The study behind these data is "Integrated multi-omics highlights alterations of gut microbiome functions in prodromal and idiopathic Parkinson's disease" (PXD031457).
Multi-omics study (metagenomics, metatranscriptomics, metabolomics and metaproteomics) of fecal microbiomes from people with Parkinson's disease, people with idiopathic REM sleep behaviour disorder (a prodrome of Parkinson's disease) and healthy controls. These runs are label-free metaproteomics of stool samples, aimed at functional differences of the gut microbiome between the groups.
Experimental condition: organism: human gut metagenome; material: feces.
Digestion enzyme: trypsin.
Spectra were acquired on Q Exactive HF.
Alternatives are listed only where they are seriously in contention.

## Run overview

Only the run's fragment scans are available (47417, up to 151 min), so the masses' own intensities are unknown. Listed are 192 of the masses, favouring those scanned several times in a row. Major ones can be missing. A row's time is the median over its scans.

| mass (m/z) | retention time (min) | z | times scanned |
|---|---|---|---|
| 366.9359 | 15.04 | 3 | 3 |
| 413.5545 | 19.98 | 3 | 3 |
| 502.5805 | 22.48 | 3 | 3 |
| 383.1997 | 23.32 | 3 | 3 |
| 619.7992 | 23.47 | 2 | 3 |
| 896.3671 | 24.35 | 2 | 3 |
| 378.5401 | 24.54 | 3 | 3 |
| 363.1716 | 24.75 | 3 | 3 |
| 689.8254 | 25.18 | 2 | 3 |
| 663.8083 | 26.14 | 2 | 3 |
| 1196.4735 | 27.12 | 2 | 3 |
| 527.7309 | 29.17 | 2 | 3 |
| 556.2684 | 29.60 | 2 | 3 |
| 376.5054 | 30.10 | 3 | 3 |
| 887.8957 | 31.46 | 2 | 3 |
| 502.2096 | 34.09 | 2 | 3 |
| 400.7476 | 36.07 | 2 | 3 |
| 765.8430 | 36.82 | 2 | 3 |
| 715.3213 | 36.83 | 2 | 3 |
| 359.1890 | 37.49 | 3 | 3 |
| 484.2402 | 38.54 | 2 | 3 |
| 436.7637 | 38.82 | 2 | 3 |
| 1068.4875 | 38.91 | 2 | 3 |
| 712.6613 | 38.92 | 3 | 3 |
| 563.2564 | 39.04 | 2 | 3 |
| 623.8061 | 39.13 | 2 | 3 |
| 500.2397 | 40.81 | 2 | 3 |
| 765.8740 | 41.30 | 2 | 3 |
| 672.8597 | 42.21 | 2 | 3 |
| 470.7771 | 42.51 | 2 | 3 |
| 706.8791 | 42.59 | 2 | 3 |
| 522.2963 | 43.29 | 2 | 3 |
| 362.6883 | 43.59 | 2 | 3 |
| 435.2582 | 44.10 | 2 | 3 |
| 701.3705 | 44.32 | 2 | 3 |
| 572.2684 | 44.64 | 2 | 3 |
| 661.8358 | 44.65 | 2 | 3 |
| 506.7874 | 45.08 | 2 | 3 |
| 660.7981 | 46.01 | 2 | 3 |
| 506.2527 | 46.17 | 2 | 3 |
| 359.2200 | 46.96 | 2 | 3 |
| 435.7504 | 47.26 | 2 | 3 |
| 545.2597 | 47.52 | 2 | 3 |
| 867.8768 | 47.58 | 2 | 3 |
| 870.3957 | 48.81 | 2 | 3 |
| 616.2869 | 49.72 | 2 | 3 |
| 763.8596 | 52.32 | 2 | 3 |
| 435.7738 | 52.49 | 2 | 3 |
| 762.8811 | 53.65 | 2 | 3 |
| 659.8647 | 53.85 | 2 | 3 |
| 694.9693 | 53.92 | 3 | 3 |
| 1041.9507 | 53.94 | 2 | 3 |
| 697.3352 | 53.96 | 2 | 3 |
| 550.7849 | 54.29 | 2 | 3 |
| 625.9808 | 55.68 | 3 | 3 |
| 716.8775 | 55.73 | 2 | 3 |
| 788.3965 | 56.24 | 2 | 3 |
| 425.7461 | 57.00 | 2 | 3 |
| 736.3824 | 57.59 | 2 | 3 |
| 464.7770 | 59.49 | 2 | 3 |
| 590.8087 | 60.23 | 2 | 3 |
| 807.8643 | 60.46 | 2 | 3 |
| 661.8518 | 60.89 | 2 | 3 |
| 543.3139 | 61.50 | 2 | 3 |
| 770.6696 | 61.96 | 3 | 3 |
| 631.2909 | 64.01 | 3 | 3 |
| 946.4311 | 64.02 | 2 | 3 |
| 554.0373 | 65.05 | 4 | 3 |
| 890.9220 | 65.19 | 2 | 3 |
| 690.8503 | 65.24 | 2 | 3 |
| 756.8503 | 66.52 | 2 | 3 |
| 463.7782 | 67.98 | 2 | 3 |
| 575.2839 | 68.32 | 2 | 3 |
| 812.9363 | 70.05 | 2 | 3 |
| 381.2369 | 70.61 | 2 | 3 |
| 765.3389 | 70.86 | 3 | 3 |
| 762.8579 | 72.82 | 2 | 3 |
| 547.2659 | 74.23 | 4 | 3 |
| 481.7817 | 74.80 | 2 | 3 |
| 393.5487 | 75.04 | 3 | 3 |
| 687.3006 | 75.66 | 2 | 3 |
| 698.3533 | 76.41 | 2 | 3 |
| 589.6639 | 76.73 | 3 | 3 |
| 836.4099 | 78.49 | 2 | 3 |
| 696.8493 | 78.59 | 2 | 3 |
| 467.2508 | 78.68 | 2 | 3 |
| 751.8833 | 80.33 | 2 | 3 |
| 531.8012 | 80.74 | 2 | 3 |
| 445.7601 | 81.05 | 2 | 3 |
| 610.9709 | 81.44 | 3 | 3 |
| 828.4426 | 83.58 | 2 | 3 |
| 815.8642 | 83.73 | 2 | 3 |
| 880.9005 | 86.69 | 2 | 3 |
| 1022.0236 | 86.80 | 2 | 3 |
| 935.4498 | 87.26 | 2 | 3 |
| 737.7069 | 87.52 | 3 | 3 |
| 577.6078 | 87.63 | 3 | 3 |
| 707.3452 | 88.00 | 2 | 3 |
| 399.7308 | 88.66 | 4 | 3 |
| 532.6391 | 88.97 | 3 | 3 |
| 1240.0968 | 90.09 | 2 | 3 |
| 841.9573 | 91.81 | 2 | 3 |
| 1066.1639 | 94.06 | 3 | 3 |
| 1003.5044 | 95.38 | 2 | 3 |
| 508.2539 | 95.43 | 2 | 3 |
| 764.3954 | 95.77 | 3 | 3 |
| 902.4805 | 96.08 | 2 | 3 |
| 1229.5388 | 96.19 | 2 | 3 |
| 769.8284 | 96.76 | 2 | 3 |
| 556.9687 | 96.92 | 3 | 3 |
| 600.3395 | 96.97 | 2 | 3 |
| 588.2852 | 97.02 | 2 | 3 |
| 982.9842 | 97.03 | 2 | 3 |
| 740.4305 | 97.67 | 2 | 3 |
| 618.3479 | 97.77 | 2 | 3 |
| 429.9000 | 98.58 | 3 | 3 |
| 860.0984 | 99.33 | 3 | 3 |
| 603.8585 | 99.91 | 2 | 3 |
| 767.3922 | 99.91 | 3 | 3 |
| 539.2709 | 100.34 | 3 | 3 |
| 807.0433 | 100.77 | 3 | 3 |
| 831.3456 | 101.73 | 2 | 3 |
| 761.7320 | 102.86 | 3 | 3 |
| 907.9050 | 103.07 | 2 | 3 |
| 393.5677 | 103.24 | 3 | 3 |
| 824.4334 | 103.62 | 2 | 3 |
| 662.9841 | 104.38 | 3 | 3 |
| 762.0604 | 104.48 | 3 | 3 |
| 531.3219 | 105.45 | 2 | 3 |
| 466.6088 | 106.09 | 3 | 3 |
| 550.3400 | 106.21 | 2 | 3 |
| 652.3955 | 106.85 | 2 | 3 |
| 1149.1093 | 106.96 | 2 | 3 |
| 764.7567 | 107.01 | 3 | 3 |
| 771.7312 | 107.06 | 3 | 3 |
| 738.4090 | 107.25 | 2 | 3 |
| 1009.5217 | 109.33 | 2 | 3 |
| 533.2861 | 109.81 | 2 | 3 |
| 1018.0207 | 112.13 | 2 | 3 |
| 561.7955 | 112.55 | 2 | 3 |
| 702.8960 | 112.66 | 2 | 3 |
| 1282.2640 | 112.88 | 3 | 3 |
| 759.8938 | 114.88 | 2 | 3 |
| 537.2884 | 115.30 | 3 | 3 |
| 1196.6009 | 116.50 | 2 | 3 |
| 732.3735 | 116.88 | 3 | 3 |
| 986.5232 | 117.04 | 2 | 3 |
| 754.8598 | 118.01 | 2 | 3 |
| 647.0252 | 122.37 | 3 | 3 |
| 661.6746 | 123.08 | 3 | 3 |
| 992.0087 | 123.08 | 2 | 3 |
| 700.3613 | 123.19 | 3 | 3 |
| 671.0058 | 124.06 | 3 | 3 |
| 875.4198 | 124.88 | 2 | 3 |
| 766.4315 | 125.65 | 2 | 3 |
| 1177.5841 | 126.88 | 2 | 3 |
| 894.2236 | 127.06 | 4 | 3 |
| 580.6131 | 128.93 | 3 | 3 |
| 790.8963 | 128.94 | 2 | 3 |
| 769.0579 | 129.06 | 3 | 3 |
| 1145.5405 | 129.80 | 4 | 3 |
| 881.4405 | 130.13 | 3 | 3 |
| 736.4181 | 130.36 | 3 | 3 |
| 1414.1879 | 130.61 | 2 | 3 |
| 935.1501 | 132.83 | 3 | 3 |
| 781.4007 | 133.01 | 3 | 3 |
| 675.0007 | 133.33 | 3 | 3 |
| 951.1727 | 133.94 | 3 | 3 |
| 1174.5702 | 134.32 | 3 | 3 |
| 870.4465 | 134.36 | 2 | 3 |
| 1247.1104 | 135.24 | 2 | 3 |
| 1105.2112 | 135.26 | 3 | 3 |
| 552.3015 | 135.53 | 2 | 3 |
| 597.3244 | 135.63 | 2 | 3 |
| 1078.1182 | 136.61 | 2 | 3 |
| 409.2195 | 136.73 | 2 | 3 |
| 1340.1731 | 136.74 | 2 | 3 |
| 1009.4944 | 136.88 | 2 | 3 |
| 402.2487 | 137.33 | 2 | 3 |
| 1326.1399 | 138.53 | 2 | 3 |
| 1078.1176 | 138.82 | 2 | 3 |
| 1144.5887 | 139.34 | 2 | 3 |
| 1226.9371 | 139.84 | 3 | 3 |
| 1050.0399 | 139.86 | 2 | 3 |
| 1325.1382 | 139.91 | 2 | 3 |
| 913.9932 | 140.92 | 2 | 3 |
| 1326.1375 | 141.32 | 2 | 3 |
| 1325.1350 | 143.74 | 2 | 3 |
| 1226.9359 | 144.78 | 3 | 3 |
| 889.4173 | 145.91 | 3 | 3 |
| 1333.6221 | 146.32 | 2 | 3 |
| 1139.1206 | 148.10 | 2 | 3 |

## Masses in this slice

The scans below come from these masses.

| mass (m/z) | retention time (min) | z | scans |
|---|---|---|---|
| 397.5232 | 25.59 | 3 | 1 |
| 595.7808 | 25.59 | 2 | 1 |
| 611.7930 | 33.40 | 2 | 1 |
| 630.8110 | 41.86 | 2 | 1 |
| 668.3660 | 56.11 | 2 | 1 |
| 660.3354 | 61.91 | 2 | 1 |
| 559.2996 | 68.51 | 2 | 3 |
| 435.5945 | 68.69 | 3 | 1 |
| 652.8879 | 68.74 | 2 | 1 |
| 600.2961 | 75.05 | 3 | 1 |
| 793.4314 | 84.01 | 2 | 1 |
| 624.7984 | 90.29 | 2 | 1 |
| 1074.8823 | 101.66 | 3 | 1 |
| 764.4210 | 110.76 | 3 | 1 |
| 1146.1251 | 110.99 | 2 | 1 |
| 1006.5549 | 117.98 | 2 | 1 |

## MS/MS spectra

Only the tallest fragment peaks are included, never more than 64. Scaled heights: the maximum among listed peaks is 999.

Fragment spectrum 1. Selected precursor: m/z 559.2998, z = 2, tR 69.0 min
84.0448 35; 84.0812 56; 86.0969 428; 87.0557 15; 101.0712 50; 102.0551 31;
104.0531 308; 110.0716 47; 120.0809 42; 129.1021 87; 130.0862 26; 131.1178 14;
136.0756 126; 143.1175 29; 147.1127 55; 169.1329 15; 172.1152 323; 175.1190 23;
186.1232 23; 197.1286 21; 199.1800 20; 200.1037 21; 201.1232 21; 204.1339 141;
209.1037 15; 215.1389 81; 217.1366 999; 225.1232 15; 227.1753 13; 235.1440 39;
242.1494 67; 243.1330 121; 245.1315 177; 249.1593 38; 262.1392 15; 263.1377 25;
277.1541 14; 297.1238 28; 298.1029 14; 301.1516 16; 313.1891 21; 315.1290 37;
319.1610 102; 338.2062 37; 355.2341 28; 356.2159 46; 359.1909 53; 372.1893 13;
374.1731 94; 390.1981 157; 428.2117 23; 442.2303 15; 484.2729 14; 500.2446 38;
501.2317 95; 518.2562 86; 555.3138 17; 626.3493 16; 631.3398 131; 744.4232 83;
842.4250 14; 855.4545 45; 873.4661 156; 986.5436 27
Candidate peptides:
1. MIELIQADGK: 50%
2. MIELLQADGK: 50%
Leucine and isoleucine cannot be told apart here.
Fragment matches (best match):
84.0448 35 = imm(E-18); 84.0812 56 = imm(K-17); 86.0969 428 = imm(L/I); 87.0557 15 = ?; 101.0712 50 = imm(Q); 102.0551 31 = imm(E);
104.0531 308 = imm(M); 110.0716 47 = ?; 120.0809 42 = ?; 129.1021 87 = y1-18; 130.0862 26 = y1-17; 131.1178 14 = ?;
136.0756 126 = ?; 143.1175 29 = ?; 147.1127 55 = y1; 169.1329 15 = ?; 172.1152 323 = ?; 175.1190 23 = ?;
186.1232 23 = y2-18; 197.1286 21 = ?; 199.1800 20 = int LI-28; 200.1037 21 = int QA; 201.1232 21 = ?; 204.1339 141 = y2;
209.1037 15 = ?; 215.1389 81 = int IE-28; 217.1366 999 = a2; 225.1232 15 = int IE-18; 227.1753 13 = int LI; 235.1440 39 = ?;
242.1494 67 = int IQ; 243.1330 121 = int IE; 245.1315 177 = b2; 249.1593 38 = ?; 262.1392 15 = ?; 263.1377 25 = ?;
277.1541 14 = ?; 297.1238 28 = ?; 298.1029 14 = ?; 301.1516 16 = y3-18; 313.1891 21 = int IQA; 315.1290 37 = int QAD;
319.1610 102 = y3; 338.2062 37 = int IEL-18; 355.2341 28 = int LIQ; 356.2159 46 = int IEL; 359.1909 53 = ?; 372.1893 13 = y4-18;
374.1731 94 = b3; 390.1981 157 = y4; 428.2117 23 = int IQAD; 442.2303 15 = ?; 484.2729 14 = int ELIQ; 500.2446 38 = y5-18;
501.2317 95 = y5-17; 518.2562 86 = y5; 555.3138 17 = ?; 626.3493 16 = ?; 631.3398 131 = y6; 744.4232 83 = y7;
842.4250 14 = ?; 855.4545 45 = y8-18; 873.4661 156 = y8; 986.5436 27 = y9

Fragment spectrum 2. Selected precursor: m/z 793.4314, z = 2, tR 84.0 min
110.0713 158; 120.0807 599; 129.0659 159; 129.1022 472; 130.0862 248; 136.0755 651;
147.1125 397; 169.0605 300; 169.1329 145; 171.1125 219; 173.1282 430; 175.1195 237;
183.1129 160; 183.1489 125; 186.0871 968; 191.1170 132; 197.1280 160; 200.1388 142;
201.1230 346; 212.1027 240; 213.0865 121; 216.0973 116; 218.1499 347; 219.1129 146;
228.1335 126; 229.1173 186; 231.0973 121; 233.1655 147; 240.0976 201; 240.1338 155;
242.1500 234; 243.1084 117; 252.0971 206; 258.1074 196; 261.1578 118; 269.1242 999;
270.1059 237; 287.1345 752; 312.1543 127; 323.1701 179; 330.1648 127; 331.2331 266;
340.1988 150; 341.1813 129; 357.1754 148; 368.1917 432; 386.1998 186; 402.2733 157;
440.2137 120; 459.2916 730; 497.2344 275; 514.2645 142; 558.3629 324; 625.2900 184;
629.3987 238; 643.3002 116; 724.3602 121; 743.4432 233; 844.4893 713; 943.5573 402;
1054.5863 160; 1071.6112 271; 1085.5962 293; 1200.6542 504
Candidate peptides: no reliable match

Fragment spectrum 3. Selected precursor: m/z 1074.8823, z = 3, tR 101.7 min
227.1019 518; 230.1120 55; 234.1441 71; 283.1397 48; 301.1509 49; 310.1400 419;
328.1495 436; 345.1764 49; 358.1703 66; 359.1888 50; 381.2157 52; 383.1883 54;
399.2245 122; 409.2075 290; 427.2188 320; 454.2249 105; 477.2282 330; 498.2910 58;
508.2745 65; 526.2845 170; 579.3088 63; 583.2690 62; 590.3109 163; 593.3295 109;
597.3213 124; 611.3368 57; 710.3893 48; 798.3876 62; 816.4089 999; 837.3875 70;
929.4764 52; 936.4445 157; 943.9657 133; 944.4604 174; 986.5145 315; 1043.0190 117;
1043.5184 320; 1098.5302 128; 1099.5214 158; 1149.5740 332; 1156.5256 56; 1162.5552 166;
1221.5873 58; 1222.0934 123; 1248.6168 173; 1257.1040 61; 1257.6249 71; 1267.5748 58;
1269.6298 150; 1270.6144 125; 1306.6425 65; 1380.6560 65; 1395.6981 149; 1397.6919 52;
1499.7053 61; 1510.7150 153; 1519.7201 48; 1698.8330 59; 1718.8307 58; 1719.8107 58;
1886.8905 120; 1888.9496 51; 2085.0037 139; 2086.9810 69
Candidate peptides:
1. LAPETVVATQQPTPAAHDFVYGLPEINESK: 99%
Fragment matches:
227.1019 518 = int PE; 230.1120 55 = y4-18^2; 234.1441 71 = y2; 283.1397 48 = int ATQ-18; 301.1509 49 = int ATQ; 310.1400 419 = int PET-18;
328.1495 436 = int PET; 345.1764 49 = y3-18; 358.1703 66 = int TQQ; 359.1888 50 = ?; 381.2157 52 = ?; 383.1883 54 = ?;
399.2245 122 = ?; 409.2075 290 = ?; 427.2188 320 = int PETV; 454.2249 105 = int PEIN; 477.2282 330 = y4; 498.2910 58 = ?;
508.2745 65 = ?; 526.2845 170 = int PETVV; 579.3088 63 = ?; 583.2690 62 = int PEINE; 590.3109 163 = y5; 593.3295 109 = b6-18;
597.3213 124 = int PETVVA; 611.3368 57 = b6; 710.3893 48 = ?; 798.3876 62 = y7-18; 816.4089 999 = y7; 837.3875 70 = ?;
929.4764 52 = y8; 936.4445 157 = ?; 943.9657 133 = y17^2; 944.4604 174 = y17^2 M+1; 986.5145 315 = y9; 1043.0190 117 = y19^2;
1043.5184 320 = ?; 1098.5302 128 = y20-17^2; 1099.5214 158 = ?; 1149.5740 332 = y10; 1156.5256 56 = ?; 1162.5552 166 = y21-17^2;
1221.5873 58 = y22^2; 1222.0934 123 = y22^2 M+1; 1248.6168 173 = y23-17^2; 1257.1040 61 = y23^2; 1257.6249 71 = ?; 1267.5748 58 = ?;
1269.6298 150 = ?; 1270.6144 125 = ?; 1306.6425 65 = y24^2; 1380.6560 65 = ?; 1395.6981 149 = y12; 1397.6919 52 = y26-18^2;
1499.7053 61 = ?; 1510.7150 153 = y13; 1519.7201 48 = ?; 1698.8330 59 = ?; 1718.8307 58 = y15; 1719.8107 58 = ?;
1886.8905 120 = y17; 1888.9496 51 = ?; 2085.0037 139 = y19; 2086.9810 69 = ?

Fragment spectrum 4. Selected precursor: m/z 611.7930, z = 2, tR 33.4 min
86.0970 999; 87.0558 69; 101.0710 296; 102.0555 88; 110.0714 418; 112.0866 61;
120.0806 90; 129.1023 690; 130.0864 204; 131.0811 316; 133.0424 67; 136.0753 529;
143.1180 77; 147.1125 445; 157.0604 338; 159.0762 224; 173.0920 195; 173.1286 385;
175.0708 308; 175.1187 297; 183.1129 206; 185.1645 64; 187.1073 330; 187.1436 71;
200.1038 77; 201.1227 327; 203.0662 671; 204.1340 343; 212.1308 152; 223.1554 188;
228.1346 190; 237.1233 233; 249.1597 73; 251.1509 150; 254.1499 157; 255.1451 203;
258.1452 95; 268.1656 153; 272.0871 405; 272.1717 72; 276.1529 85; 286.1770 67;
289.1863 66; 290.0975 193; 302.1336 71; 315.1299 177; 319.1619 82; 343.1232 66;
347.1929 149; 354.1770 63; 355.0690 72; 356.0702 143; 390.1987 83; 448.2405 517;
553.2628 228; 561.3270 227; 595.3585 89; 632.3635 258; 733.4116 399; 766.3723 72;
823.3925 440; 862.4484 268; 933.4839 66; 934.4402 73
Candidate peptides:
1. SDSAETAITAEK: 99%
Fragment matches:
86.0970 999 = imm(L/I); 87.0558 69 = ?; 101.0710 296 = ?; 102.0555 88 = imm(E); 110.0714 418 = ?; 112.0866 61 = ?;
120.0806 90 = ?; 129.1023 690 = y1-18; 130.0864 204 = y1-17; 131.0811 316 = ?; 133.0424 67 = ?; 136.0753 529 = ?;
143.1180 77 = ?; 147.1125 445 = y1; 157.0604 338 = ?; 159.0762 224 = ?; 173.0920 195 = ?; 173.1286 385 = ?;
175.0708 308 = a2; 175.1187 297 = ?; 183.1129 206 = ?; 185.1645 64 = ?; 187.1073 330 = ?; 187.1436 71 = ?;
200.1038 77 = ?; 201.1227 327 = ?; 203.0662 671 = b2; 204.1340 343 = ?; 212.1308 152 = ?; 223.1554 188 = ?;
228.1346 190 = ?; 237.1233 233 = ?; 249.1597 73 = ?; 251.1509 150 = ?; 254.1499 157 = ?; 255.1451 203 = ?;
258.1452 95 = y2-18; 268.1656 153 = int TAI-18; 272.0871 405 = b3-18; 272.1717 72 = ?; 276.1529 85 = y2; 286.1770 67 = int TAI;
289.1863 66 = ?; 290.0975 193 = b3; 302.1336 71 = int AET; 315.1299 177 = ?; 319.1619 82 = ?; 343.1232 66 = b4-18;
347.1929 149 = y3; 354.1770 63 = ?; 355.0690 72 = ?; 356.0702 143 = ?; 390.1987 83 = ?; 448.2405 517 = y4;
553.2628 228 = ?; 561.3270 227 = y5; 595.3585 89 = ?; 632.3635 258 = y6; 733.4116 399 = y7; 766.3723 72 = ?;
823.3925 440 = ?; 862.4484 268 = y8; 933.4839 66 = y9; 934.4402 73 = ?

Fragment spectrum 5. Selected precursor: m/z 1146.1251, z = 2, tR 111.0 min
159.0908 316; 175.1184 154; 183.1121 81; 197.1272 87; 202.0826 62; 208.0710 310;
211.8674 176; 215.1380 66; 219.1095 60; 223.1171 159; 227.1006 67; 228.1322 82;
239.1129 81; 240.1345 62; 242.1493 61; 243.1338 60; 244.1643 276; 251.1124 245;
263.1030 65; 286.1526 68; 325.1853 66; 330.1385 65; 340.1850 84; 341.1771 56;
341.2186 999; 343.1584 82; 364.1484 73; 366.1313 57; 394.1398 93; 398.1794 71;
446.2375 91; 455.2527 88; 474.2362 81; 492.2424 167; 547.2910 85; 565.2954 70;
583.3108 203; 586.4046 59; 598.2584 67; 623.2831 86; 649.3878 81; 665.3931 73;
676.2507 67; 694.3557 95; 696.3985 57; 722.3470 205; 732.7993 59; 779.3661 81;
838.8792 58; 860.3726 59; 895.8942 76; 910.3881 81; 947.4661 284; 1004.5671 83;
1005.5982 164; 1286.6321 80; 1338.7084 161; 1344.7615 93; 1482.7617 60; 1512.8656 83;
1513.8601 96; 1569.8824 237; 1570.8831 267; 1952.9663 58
Candidate peptides:
1. KTFDMVGPAPELPVILGANPPK: 99%
Fragment matches:
159.0908 316 = ?; 175.1184 154 = ?; 183.1121 81 = ?; 197.1272 87 = int PV; 202.0826 62 = ?; 208.0710 310 = ?;
211.8674 176 = ?; 215.1380 66 = int EL-28; 219.1095 60 = ?; 223.1171 159 = ?; 227.1006 67 = int PE; 228.1322 82 = ?;
239.1129 81 = ?; 240.1345 62 = ?; 242.1493 61 = int LGA; 243.1338 60 = int EL; 244.1643 276 = y2; 251.1124 245 = ?;
263.1030 65 = ?; 286.1526 68 = ?; 325.1853 66 = int VGPA; 330.1385 65 = ?; 340.1850 84 = int PEL; 341.1771 56 = ?;
341.2186 999 = y3; 343.1584 82 = ?; 364.1484 73 = int TFD; 366.1313 57 = ?; 394.1398 93 = int FDM; 398.1794 71 = ?;
446.2375 91 = ?; 455.2527 88 = y4; 474.2362 81 = b4-18; 492.2424 167 = b4; 547.2910 85 = ?; 565.2954 70 = ?;
583.3108 203 = y6; 586.4046 59 = ?; 598.2584 67 = ?; 623.2831 86 = b5; 649.3878 81 = int PELPVI; 665.3931 73 = ?;
676.2507 67 = ?; 694.3557 95 = a6; 696.3985 57 = y7; 722.3470 205 = b6; 732.7993 59 = ?; 779.3661 81 = b7;
838.8792 58 = ?; 860.3726 59 = ?; 895.8942 76 = ?; 910.3881 81 = ?; 947.4661 284 = b9; 1004.5671 83 = ?;
1005.5982 164 = y10; 1286.6321 80 = b12; 1338.7084 161 = ?; 1344.7615 93 = y13; 1482.7617 60 = b14; 1512.8656 83 = y15;
1513.8601 96 = y15 M+1; 1569.8824 237 = y16; 1570.8831 267 = y16 M+1; 1952.9663 58 = ?

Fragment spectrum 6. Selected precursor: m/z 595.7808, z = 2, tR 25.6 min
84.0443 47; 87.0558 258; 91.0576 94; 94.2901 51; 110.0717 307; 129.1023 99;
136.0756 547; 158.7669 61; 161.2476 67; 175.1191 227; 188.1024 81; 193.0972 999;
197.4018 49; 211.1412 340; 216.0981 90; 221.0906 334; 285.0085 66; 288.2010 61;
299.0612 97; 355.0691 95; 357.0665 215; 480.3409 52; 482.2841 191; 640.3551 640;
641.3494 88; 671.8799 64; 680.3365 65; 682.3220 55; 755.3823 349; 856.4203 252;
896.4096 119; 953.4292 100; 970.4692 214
Candidate peptides:
1. GYNTDGTGHIR: 99%
Fragment matches:
84.0443 47 = ?; 87.0558 258 = imm(N); 91.0576 94 = ?; 94.2901 51 = ?; 110.0717 307 = imm(H); 129.1023 99 = ?;
136.0756 547 = imm(Y); 158.7669 61 = ?; 161.2476 67 = ?; 175.1191 227 = y1; 188.1024 81 = int NT-28; 193.0972 999 = a2;
197.4018 49 = ?; 211.1412 340 = ?; 216.0981 90 = int NT; 221.0906 334 = b2; 285.0085 66 = ?; 288.2010 61 = y2;
299.0612 97 = ?; 355.0691 95 = ?; 357.0665 215 = ?; 480.3409 52 = ?; 482.2841 191 = y4; 640.3551 640 = y6;
641.3494 88 = ?; 671.8799 64 = ?; 680.3365 65 = ?; 682.3220 55 = ?; 755.3823 349 = y7; 856.4203 252 = y8;
896.4096 119 = ?; 953.4292 100 = y9-17; 970.4692 214 = y9

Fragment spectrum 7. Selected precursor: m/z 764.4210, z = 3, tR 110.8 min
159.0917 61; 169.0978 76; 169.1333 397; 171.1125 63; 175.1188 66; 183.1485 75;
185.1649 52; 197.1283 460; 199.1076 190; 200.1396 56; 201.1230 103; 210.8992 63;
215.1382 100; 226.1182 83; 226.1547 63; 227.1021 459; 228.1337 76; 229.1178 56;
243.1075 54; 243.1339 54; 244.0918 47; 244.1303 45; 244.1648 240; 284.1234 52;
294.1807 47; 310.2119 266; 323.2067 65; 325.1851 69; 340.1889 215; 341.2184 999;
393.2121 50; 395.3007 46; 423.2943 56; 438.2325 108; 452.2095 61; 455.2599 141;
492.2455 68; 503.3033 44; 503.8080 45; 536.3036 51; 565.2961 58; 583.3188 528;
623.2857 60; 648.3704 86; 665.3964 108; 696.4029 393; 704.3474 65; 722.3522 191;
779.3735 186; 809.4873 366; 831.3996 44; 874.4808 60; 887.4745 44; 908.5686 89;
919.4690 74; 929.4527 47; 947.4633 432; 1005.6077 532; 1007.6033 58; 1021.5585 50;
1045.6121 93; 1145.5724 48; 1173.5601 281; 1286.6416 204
The same neutral mass as scan 5, at another charge and at about the same time. Recurring here: scan 5's b9, b12, y2, y3, y4, y6, y7 and y10.
Candidate peptides:
1. KTFDMVGPAPELPVILGANPPK: 99%
Fragment matches:
159.0917 61 = ?; 169.0978 76 = int PA; 169.1333 397 = int PV-28; 171.1125 63 = y3^2; 175.1188 66 = ?; 183.1485 75 = ?;
185.1649 52 = ?; 197.1283 460 = int PV; 199.1076 190 = int PE-28; 200.1396 56 = ?; 201.1230 103 = ?; 210.8992 63 = ?;
215.1382 100 = int EL-28; 226.1182 83 = int GPA; 226.1547 63 = y2-18; 227.1021 459 = int PE; 228.1337 76 = y4^2; 229.1178 56 = ?;
243.1075 54 = int GAN; 243.1339 54 = int EL; 244.0918 47 = ?; 244.1303 45 = ?; 244.1648 240 = y2; 284.1234 52 = ?;
294.1807 47 = ?; 310.2119 266 = int LPV; 323.2067 65 = y3-18; 325.1851 69 = int VGPA; 340.1889 215 = y7-17^2; 341.2184 999 = y3;
393.2121 50 = ?; 395.3007 46 = ?; 423.2943 56 = int LPVI; 438.2325 108 = y4-17; 452.2095 61 = ?; 455.2599 141 = y4;
492.2455 68 = b4; 503.3033 44 = y10^2; 503.8080 45 = y10^2 M+1; 536.3036 51 = int PELPV; 565.2961 58 = ?; 583.3188 528 = y6;
623.2857 60 = b5; 648.3704 86 = ?; 665.3964 108 = ?; 696.4029 393 = y7; 704.3474 65 = b6-18; 722.3522 191 = b6;
779.3735 186 = b7; 809.4873 366 = y8; 831.3996 44 = ?; 874.4808 60 = b17-18^2; 887.4745 44 = ?; 908.5686 89 = ?;
919.4690 74 = a9; 929.4527 47 = b9-18; 947.4633 432 = b9; 1005.6077 532 = y10; 1007.6033 58 = ?; 1021.5585 50 = ?;
1045.6121 93 = ?; 1145.5724 48 = ?; 1173.5601 281 = b11; 1286.6416 204 = b12

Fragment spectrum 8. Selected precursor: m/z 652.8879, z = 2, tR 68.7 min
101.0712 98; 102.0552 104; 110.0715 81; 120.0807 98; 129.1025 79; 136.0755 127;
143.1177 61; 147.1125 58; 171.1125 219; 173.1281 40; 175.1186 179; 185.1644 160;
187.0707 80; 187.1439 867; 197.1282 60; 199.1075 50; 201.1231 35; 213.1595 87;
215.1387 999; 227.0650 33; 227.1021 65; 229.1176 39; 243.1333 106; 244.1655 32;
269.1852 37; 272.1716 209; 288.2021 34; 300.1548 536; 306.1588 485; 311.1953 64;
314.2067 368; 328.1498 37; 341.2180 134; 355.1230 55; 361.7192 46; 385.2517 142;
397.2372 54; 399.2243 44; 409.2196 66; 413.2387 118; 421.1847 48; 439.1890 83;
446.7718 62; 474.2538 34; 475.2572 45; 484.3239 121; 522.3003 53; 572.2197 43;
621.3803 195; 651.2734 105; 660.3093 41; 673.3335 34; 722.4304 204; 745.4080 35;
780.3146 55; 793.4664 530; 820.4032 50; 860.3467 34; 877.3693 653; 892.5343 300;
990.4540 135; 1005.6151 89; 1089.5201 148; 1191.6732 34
Candidate peptides:
1. LGELVATHVIPR: 99%
Fragment matches:
101.0712 98 = ?; 102.0552 104 = imm(E); 110.0715 81 = imm(H); 120.0807 98 = ?; 129.1025 79 = ?; 136.0755 127 = ?;
143.1177 61 = a2; 147.1125 58 = ?; 171.1125 219 = b2; 173.1281 40 = ?; 175.1186 179 = y1; 185.1644 160 = ?;
187.0707 80 = ?; 187.1439 867 = ?; 197.1282 60 = ?; 199.1075 50 = ?; 201.1231 35 = ?; 213.1595 87 = ?;
215.1387 999 = ?; 227.0650 33 = ?; 227.1021 65 = ?; 229.1176 39 = ?; 243.1333 106 = ?; 244.1655 32 = ?;
269.1852 37 = ?; 272.1716 209 = y2; 288.2021 34 = ?; 300.1548 536 = b3; 306.1588 485 = ?; 311.1953 64 = ?;
314.2067 368 = ?; 328.1498 37 = ?; 341.2180 134 = ?; 355.1230 55 = ?; 361.7192 46 = y6^2; 385.2517 142 = y3;
397.2372 54 = y7^2; 399.2243 44 = int GELV; 409.2196 66 = int VATH; 413.2387 118 = b4; 421.1847 48 = ?; 439.1890 83 = ?;
446.7718 62 = y8^2; 474.2538 34 = ?; 475.2572 45 = ?; 484.3239 121 = y4; 522.3003 53 = ?; 572.2197 43 = ?;
621.3803 195 = y5; 651.2734 105 = ?; 660.3093 41 = ?; 673.3335 34 = ?; 722.4304 204 = y6; 745.4080 35 = ?;
780.3146 55 = ?; 793.4664 530 = y7; 820.4032 50 = ?; 860.3467 34 = ?; 877.3693 653 = ?; 892.5343 300 = y8;
990.4540 135 = ?; 1005.6151 89 = y9; 1089.5201 148 = ?; 1191.6732 34 = y11

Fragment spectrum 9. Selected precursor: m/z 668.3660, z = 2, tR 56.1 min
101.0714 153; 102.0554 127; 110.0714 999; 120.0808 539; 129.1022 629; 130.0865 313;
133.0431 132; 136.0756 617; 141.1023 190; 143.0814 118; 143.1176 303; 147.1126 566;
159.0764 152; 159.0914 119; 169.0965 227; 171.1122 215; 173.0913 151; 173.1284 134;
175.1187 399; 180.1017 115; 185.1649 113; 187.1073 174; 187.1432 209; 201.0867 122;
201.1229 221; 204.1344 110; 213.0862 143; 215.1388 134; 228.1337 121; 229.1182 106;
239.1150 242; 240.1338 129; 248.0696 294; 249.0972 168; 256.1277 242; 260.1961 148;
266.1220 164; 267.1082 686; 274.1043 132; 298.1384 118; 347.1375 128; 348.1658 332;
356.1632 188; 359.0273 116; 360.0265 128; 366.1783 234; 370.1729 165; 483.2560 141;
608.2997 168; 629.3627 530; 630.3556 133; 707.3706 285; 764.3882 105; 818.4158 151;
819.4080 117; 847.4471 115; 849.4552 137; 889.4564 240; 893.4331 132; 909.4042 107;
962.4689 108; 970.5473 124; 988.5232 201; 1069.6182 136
Candidate peptides:
1. HEVLEVPASNIK: 99%
Fragment matches:
101.0714 153 = ?; 102.0554 127 = imm(E); 110.0714 999 = imm(H); 120.0808 539 = ?; 129.1022 629 = y1-18; 130.0865 313 = y1-17;
133.0431 132 = ?; 136.0756 617 = ?; 141.1023 190 = ?; 143.0814 118 = ?; 143.1176 303 = ?; 147.1126 566 = y1;
159.0764 152 = ?; 159.0914 119 = ?; 169.0965 227 = ?; 171.1122 215 = ?; 173.0913 151 = ?; 173.1284 134 = ?;
175.1187 399 = ?; 180.1017 115 = ?; 185.1649 113 = ?; 187.1073 174 = ?; 187.1432 209 = ?; 201.0867 122 = ?;
201.1229 221 = ?; 204.1344 110 = ?; 213.0862 143 = ?; 215.1388 134 = ?; 228.1337 121 = ?; 229.1182 106 = ?;
239.1150 242 = a2; 240.1338 129 = ?; 248.0696 294 = ?; 249.0972 168 = b2-18; 256.1277 242 = int PAS; 260.1961 148 = y2;
266.1220 164 = ?; 267.1082 686 = b2; 274.1043 132 = ?; 298.1384 118 = ?; 347.1375 128 = ?; 348.1658 332 = b3-18;
356.1632 188 = ?; 359.0273 116 = ?; 360.0265 128 = ?; 366.1783 234 = b3; 370.1729 165 = int PASN; 483.2560 141 = int PASNI;
608.2997 168 = b5; 629.3627 530 = y6; 630.3556 133 = ?; 707.3706 285 = b6; 764.3882 105 = ?; 818.4158 151 = ?;
819.4080 117 = ?; 847.4471 115 = ?; 849.4552 137 = ?; 889.4564 240 = ?; 893.4331 132 = ?; 909.4042 107 = ?;
962.4689 108 = ?; 970.5473 124 = y9; 988.5232 201 = ?; 1069.6182 136 = y10

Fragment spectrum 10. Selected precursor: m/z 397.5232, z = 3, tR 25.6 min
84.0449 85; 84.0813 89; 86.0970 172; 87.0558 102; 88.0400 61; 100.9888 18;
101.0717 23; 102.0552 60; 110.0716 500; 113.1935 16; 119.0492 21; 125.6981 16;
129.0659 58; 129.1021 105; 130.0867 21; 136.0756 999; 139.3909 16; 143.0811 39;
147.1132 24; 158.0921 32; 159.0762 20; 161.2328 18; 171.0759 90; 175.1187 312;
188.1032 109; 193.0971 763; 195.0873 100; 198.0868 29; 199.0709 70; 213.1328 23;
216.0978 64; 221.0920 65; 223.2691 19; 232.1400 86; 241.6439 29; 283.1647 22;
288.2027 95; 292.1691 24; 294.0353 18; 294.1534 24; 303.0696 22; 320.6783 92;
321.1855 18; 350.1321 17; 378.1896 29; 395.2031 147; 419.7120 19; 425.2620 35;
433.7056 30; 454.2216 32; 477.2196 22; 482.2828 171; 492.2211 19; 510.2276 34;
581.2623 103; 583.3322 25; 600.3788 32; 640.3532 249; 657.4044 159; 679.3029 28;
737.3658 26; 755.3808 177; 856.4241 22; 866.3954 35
Same neutral mass as scan 6, in a different charge state and at about the same time. Shared peaks include scan 6's b2, y1, y2, y4, y6, y7 and y8.
Candidate peptides:
1. GYNTDGTGHIR: 99%
Fragment matches:
84.0449 85 = ?; 84.0813 89 = ?; 86.0970 172 = imm(L/I); 87.0558 102 = imm(N); 88.0400 61 = imm(D); 100.9888 18 = ?;
101.0717 23 = ?; 102.0552 60 = ?; 110.0716 500 = imm(H); 113.1935 16 = ?; 119.0492 21 = ?; 125.6981 16 = ?;
129.0659 58 = ?; 129.1021 105 = ?; 130.0867 21 = ?; 136.0756 999 = imm(Y); 139.3909 16 = ?; 143.0811 39 = ?;
147.1132 24 = ?; 158.0921 32 = y1-17; 159.0762 20 = int GT; 161.2328 18 = ?; 171.0759 90 = ?; 175.1187 312 = y1;
188.1032 109 = int NT-28; 193.0971 763 = a2; 195.0873 100 = int GH; 198.0868 29 = int NT-18; 199.0709 70 = ?; 213.1328 23 = y3^2;
216.0978 64 = int NT; 221.0920 65 = b2; 223.2691 19 = ?; 232.1400 86 = ?; 241.6439 29 = y4^2; 283.1647 22 = y5-18^2;
288.2027 95 = y2; 292.1691 24 = y5^2; 294.0353 18 = ?; 294.1534 24 = ?; 303.0696 22 = ?; 320.6783 92 = y6^2;
321.1855 18 = ?; 350.1321 17 = ?; 378.1896 29 = y7^2; 395.2031 147 = ?; 419.7120 19 = y8-18^2; 425.2620 35 = y3;
433.7056 30 = ?; 454.2216 32 = ?; 477.2196 22 = y9-17^2; 482.2828 171 = y4; 492.2211 19 = ?; 510.2276 34 = ?;
581.2623 103 = ?; 583.3322 25 = y5; 600.3788 32 = ?; 640.3532 249 = y6; 657.4044 159 = ?; 679.3029 28 = ?;
737.3658 26 = y7-18; 755.3808 177 = y7; 856.4241 22 = y8; 866.3954 35 = ?

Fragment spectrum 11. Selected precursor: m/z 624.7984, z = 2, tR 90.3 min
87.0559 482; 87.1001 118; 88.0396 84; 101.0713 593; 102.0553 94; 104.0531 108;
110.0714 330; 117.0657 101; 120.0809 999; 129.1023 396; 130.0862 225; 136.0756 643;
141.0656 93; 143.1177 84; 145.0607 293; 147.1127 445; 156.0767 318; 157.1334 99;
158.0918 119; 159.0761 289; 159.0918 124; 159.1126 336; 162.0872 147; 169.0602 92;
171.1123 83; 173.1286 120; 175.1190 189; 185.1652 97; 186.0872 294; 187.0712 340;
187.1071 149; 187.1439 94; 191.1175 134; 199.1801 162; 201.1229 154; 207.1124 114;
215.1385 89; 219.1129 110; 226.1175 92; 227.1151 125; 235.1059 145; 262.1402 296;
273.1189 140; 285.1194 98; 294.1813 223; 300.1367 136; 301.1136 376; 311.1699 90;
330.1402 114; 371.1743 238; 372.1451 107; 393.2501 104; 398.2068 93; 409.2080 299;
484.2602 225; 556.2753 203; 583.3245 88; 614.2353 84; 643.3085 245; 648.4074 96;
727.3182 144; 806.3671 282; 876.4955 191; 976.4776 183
Candidate peptides:
1. SGQGLYSFFDK: 99%
Fragment matches:
87.0559 482 = ?; 87.1001 118 = ?; 88.0396 84 = imm(D); 101.0713 593 = imm(Q); 102.0553 94 = ?; 104.0531 108 = ?;
110.0714 330 = ?; 117.0657 101 = a2; 120.0809 999 = imm(F); 129.1023 396 = y1-18; 130.0862 225 = y1-17; 136.0756 643 = imm(Y);
141.0656 93 = ?; 143.1177 84 = ?; 145.0607 293 = b2; 147.1127 445 = y1; 156.0767 318 = ?; 157.1334 99 = ?;
158.0918 119 = ?; 159.0761 289 = ?; 159.0918 124 = ?; 159.1126 336 = ?; 162.0872 147 = ?; 169.0602 92 = ?;
171.1123 83 = ?; 173.1286 120 = ?; 175.1190 189 = ?; 185.1652 97 = ?; 186.0872 294 = ?; 187.0712 340 = ?;
187.1071 149 = ?; 187.1439 94 = ?; 191.1175 134 = ?; 199.1801 162 = ?; 201.1229 154 = ?; 207.1124 114 = ?;
215.1385 89 = ?; 219.1129 110 = ?; 226.1175 92 = ?; 227.1151 125 = ?; 235.1059 145 = ?; 262.1402 296 = y2;
273.1189 140 = b3; 285.1194 98 = ?; 294.1813 223 = ?; 300.1367 136 = ?; 301.1136 376 = ?; 311.1699 90 = ?;
330.1402 114 = b4; 371.1743 238 = ?; 372.1451 107 = ?; 393.2501 104 = ?; 398.2068 93 = ?; 409.2080 299 = y3;
484.2602 225 = ?; 556.2753 203 = y4; 583.3245 88 = ?; 614.2353 84 = ?; 643.3085 245 = y5; 648.4074 96 = ?;
727.3182 144 = ?; 806.3671 282 = y6; 876.4955 191 = ?; 976.4776 183 = y8

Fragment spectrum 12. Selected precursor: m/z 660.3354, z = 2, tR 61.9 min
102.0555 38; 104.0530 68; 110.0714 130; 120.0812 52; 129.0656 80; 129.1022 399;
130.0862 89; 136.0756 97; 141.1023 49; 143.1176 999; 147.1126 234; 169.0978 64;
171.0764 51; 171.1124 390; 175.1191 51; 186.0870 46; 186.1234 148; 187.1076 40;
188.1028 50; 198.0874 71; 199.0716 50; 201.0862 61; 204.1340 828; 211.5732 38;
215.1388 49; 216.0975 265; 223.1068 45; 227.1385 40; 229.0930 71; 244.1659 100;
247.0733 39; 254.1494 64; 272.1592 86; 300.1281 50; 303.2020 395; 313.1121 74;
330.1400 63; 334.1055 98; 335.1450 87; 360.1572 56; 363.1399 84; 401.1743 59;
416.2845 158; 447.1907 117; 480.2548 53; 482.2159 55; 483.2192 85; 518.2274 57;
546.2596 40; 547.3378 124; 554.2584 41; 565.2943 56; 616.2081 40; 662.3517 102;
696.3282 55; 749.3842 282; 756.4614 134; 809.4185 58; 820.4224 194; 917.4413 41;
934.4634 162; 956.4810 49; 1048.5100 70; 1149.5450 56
Candidate peptides:
1. GITNNASDMLVGK: 99%
Fragment matches:
102.0555 38 = ?; 104.0530 68 = imm(M); 110.0714 130 = ?; 120.0812 52 = ?; 129.0656 80 = ?; 129.1022 399 = y1-18;
130.0862 89 = y1-17; 136.0756 97 = ?; 141.1023 49 = ?; 143.1176 999 = a2; 147.1126 234 = y1; 169.0978 64 = ?;
171.0764 51 = ?; 171.1124 390 = b2; 175.1191 51 = ?; 186.0870 46 = int NA; 186.1234 148 = y2-18; 187.1076 40 = y2-17;
188.1028 50 = int TN-28; 198.0874 71 = int TN-18; 199.0716 50 = ?; 201.0862 61 = ?; 204.1340 828 = y2; 211.5732 38 = ?;
215.1388 49 = int IT; 216.0975 265 = int TN; 223.1068 45 = ?; 227.1385 40 = ?; 229.0930 71 = int NN; 244.1659 100 = a3;
247.0733 39 = int DM; 254.1494 64 = b3-18; 272.1592 86 = b3; 300.1281 50 = int NNA; 303.2020 395 = y3; 313.1121 74 = ?;
330.1400 63 = int TNN; 334.1055 98 = int SDM; 335.1450 87 = ?; 360.1572 56 = int DML; 363.1399 84 = ?; 401.1743 59 = int TNNA;
416.2845 158 = y4; 447.1907 117 = int SDML; 480.2548 53 = ?; 482.2159 55 = ?; 483.2192 85 = b5-17; 518.2274 57 = ?;
546.2596 40 = ?; 547.3378 124 = ?; 554.2584 41 = b6-17; 565.2943 56 = ?; 616.2081 40 = ?; 662.3517 102 = y6;
696.3282 55 = ?; 749.3842 282 = y7; 756.4614 134 = ?; 809.4185 58 = ?; 820.4224 194 = y8; 917.4413 41 = y9-17;
934.4634 162 = y9; 956.4810 49 = ?; 1048.5100 70 = y10; 1149.5450 56 = y11

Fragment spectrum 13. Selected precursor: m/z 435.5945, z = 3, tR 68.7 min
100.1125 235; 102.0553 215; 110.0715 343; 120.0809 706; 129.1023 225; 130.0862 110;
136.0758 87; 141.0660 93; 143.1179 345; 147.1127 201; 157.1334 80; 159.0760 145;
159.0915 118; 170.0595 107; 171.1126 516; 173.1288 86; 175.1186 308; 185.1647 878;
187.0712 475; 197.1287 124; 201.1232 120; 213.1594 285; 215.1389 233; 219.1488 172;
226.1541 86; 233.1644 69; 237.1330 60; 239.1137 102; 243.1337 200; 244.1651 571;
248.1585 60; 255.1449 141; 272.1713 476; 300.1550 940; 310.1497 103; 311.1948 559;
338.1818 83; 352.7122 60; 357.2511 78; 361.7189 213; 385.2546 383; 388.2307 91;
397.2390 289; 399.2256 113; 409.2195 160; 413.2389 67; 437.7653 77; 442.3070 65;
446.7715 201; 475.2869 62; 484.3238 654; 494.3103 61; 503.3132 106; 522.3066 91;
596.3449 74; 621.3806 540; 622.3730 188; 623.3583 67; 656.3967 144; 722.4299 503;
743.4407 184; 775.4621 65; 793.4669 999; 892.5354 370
Same neutral mass as scan 8, at another charge and at about the same time. Shared peaks include that scan's y4, y5, y6, y6^2, y7, y7^2, y8 and y8^2.
Candidate peptides:
1. LGELVATHVIPR: 99%
Fragment matches:
100.1125 235 = ?; 102.0553 215 = imm(E); 110.0715 343 = imm(H); 120.0809 706 = ?; 129.1023 225 = ?; 130.0862 110 = ?;
136.0758 87 = ?; 141.0660 93 = ?; 143.1179 345 = a2; 147.1127 201 = ?; 157.1334 80 = ?; 159.0760 145 = int GE-28;
159.0915 118 = ?; 170.0595 107 = ?; 171.1126 516 = b2; 173.1288 86 = ?; 175.1186 308 = y1; 185.1647 878 = int LV-28;
187.0712 475 = int GE; 197.1287 124 = ?; 201.1232 120 = ?; 213.1594 285 = int LV; 215.1389 233 = int EL-28; 219.1488 172 = ?;
226.1541 86 = ?; 233.1644 69 = ?; 237.1330 60 = int HV; 239.1137 102 = int TH; 243.1337 200 = int EL; 244.1651 571 = ?;
248.1585 60 = ?; 255.1449 141 = y2-17; 272.1713 476 = y2; 300.1550 940 = b3; 310.1497 103 = int ATH; 311.1948 559 = y5^2;
338.1818 83 = int THV; 352.7122 60 = y6-18^2; 357.2511 78 = ?; 361.7189 213 = y6^2; 385.2546 383 = y3; 388.2307 91 = y7-18^2;
397.2390 289 = y7^2; 399.2256 113 = int GELV; 409.2195 160 = int VATH; 413.2389 67 = b4; 437.7653 77 = y8-18^2; 442.3070 65 = ?;
446.7715 201 = y8^2; 475.2869 62 = ?; 484.3238 654 = y4; 494.3103 61 = y9-18^2; 503.3132 106 = y9^2; 522.3066 91 = ?;
596.3449 74 = y11^2; 621.3806 540 = y5; 622.3730 188 = ?; 623.3583 67 = ?; 656.3967 144 = ?; 722.4299 503 = y6;
743.4407 184 = ?; 775.4621 65 = y7-18; 793.4669 999 = y7; 892.5354 370 = y8

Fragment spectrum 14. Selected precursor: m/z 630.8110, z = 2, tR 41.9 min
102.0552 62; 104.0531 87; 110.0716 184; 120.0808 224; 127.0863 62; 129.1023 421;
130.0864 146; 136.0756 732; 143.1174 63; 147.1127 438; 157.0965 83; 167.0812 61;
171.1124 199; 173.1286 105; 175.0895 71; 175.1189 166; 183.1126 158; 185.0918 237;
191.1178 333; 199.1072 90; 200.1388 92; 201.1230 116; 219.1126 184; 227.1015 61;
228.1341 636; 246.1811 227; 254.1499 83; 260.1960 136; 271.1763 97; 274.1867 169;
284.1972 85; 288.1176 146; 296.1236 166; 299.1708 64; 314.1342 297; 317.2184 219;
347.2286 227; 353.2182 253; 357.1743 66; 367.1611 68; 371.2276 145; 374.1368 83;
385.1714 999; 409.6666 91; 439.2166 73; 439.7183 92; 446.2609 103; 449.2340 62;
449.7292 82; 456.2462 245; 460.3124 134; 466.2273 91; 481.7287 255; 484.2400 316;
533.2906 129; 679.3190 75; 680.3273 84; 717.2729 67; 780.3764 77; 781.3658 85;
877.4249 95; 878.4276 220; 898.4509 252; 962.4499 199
Candidate peptides:
1. AGVAPEM[Oxidation]VDEVK: 90%
Fragment matches:
102.0552 62 = imm(E); 104.0531 87 = imm(M); 110.0716 184 = ?; 120.0808 224 = ?; 127.0863 62 = ?; 129.1023 421 = y1-18;
130.0864 146 = y1-17; 136.0756 732 = ?; 143.1174 63 = ?; 147.1127 438 = y1; 157.0965 83 = ?; 167.0812 61 = ?;
171.1124 199 = ?; 173.1286 105 = ?; 175.0895 71 = ?; 175.1189 166 = ?; 183.1126 158 = ?; 185.0918 237 = ?;
191.1178 333 = ?; 199.1072 90 = ?; 200.1388 92 = a3; 201.1230 116 = ?; 219.1126 184 = ?; 227.1015 61 = ?;
228.1341 636 = b3; 246.1811 227 = y2; 254.1499 83 = ?; 260.1960 136 = ?; 271.1763 97 = a4; 274.1867 169 = ?;
284.1972 85 = ?; 288.1176 146 = ?; 296.1236 166 = ?; 299.1708 64 = b4; 314.1342 297 = ?; 317.2184 219 = ?;
347.2286 227 = ?; 353.2182 253 = ?; 357.1743 66 = ?; 367.1611 68 = ?; 371.2276 145 = ?; 374.1368 83 = ?;
385.1714 999 = ?; 409.6666 91 = ?; 439.2166 73 = ?; 439.7183 92 = ?; 446.2609 103 = ?; 449.2340 62 = ?;
449.7292 82 = y8-64^2; 456.2462 245 = ?; 460.3124 134 = ?; 466.2273 91 = ?; 481.7287 255 = y8^2; 484.2400 316 = ?;
533.2906 129 = ?; 679.3190 75 = ?; 680.3273 84 = ?; 717.2729 67 = ?; 780.3764 77 = ?; 781.3658 85 = ?;
877.4249 95 = ?; 878.4276 220 = ?; 898.4509 252 = y8-64; 962.4499 199 = y8

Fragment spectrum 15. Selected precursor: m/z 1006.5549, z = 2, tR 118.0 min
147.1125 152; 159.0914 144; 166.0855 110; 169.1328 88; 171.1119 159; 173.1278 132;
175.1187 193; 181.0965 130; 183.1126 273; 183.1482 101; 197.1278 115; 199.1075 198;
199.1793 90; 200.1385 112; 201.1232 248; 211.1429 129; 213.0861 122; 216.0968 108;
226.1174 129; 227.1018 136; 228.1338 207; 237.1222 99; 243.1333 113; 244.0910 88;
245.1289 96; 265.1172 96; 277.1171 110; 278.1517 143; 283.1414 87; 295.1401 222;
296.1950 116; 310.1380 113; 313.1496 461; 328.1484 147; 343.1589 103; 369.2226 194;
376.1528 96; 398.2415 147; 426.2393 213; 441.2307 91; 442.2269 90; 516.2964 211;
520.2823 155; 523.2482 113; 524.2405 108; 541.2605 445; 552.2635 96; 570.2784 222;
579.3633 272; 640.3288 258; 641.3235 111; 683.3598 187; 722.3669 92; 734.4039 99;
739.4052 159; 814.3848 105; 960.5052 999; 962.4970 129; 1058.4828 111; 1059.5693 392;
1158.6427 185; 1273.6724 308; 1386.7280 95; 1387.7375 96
Candidate peptides:
1. VTIPTNLDVVPETIELMK: 99%
Fragment matches:
147.1125 152 = y1; 159.0914 144 = ?; 166.0855 110 = ?; 169.1328 88 = ?; 171.1119 159 = ?; 173.1278 132 = a2;
175.1187 193 = ?; 181.0965 130 = ?; 183.1126 273 = b2-18; 183.1482 101 = ?; 197.1278 115 = ?; 199.1075 198 = ?;
199.1793 90 = ?; 200.1385 112 = ?; 201.1232 248 = b2; 211.1429 129 = ?; 213.0861 122 = ?; 216.0968 108 = ?;
226.1174 129 = ?; 227.1018 136 = ?; 228.1338 207 = ?; 237.1222 99 = ?; 243.1333 113 = ?; 244.0910 88 = ?;
245.1289 96 = ?; 265.1172 96 = ?; 277.1171 110 = ?; 278.1517 143 = y2; 283.1414 87 = ?; 295.1401 222 = int PTN-18;
296.1950 116 = b3-18; 310.1380 113 = int PET-18; 313.1496 461 = int PTN; 328.1484 147 = int PET; 343.1589 103 = int NLD; 369.2226 194 = ?;
376.1528 96 = ?; 398.2415 147 = ?; 426.2393 213 = ?; 441.2307 91 = int PETI; 442.2269 90 = int NLDV; 516.2964 211 = ?;
520.2823 155 = y4; 523.2482 113 = ?; 524.2405 108 = ?; 541.2605 445 = int PTNLD; 552.2635 96 = ?; 570.2784 222 = int PETIE;
579.3633 272 = ?; 640.3288 258 = int PTNLDV; 641.3235 111 = ?; 683.3598 187 = int PETIEL; 722.3669 92 = ?; 734.4039 99 = y6;
739.4052 159 = ?; 814.3848 105 = ?; 960.5052 999 = y8; 962.4970 129 = ?; 1058.4828 111 = ?; 1059.5693 392 = y9;
1158.6427 185 = y10; 1273.6724 308 = y11; 1386.7280 95 = y12; 1387.7375 96 = y12 M+1

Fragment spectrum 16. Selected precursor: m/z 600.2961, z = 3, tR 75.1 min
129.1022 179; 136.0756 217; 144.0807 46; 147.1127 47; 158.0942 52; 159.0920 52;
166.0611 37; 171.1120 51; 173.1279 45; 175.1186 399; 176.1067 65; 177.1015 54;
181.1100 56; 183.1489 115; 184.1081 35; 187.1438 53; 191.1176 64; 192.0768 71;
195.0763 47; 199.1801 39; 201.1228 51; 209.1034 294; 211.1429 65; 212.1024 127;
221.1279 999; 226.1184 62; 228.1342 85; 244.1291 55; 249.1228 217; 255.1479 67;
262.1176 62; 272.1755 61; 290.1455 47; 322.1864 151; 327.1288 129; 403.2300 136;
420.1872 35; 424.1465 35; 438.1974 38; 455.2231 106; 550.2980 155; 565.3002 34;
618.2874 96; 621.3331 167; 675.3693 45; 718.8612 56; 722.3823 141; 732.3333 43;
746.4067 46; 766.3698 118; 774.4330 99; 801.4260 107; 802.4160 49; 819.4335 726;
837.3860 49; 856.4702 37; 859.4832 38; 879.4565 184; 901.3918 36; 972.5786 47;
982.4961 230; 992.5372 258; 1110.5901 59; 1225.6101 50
Candidate peptides: unassigned

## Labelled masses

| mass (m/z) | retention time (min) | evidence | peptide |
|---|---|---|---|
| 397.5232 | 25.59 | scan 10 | GYNTDGTGHIR |
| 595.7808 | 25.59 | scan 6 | GYNTDGTGHIR |
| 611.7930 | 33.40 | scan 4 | SDSAETAITAEK |
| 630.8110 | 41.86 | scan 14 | AGVAPEM[Oxidation]VDEVK |
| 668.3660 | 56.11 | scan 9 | HEVLEVPASNIK |
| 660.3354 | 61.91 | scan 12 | GITNNASDMLVGK |
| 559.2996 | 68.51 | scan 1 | MIELIQADGK (I or L uncertain) |
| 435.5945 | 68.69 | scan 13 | LGELVATHVIPR |
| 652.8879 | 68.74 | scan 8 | LGELVATHVIPR |
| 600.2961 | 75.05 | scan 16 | not assigned |
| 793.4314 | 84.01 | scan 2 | not assigned |
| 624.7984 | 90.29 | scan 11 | SGQGLYSFFDK |
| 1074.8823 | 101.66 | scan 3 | LAPETVVATQQPTPAAHDFVYGLPEINESK |
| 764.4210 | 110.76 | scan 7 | KTFDMVGPAPELPVILGANPPK |
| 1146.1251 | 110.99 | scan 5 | KTFDMVGPAPELPVILGANPPK |
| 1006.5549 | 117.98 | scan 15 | VTIPTNLDVVPETIELMK |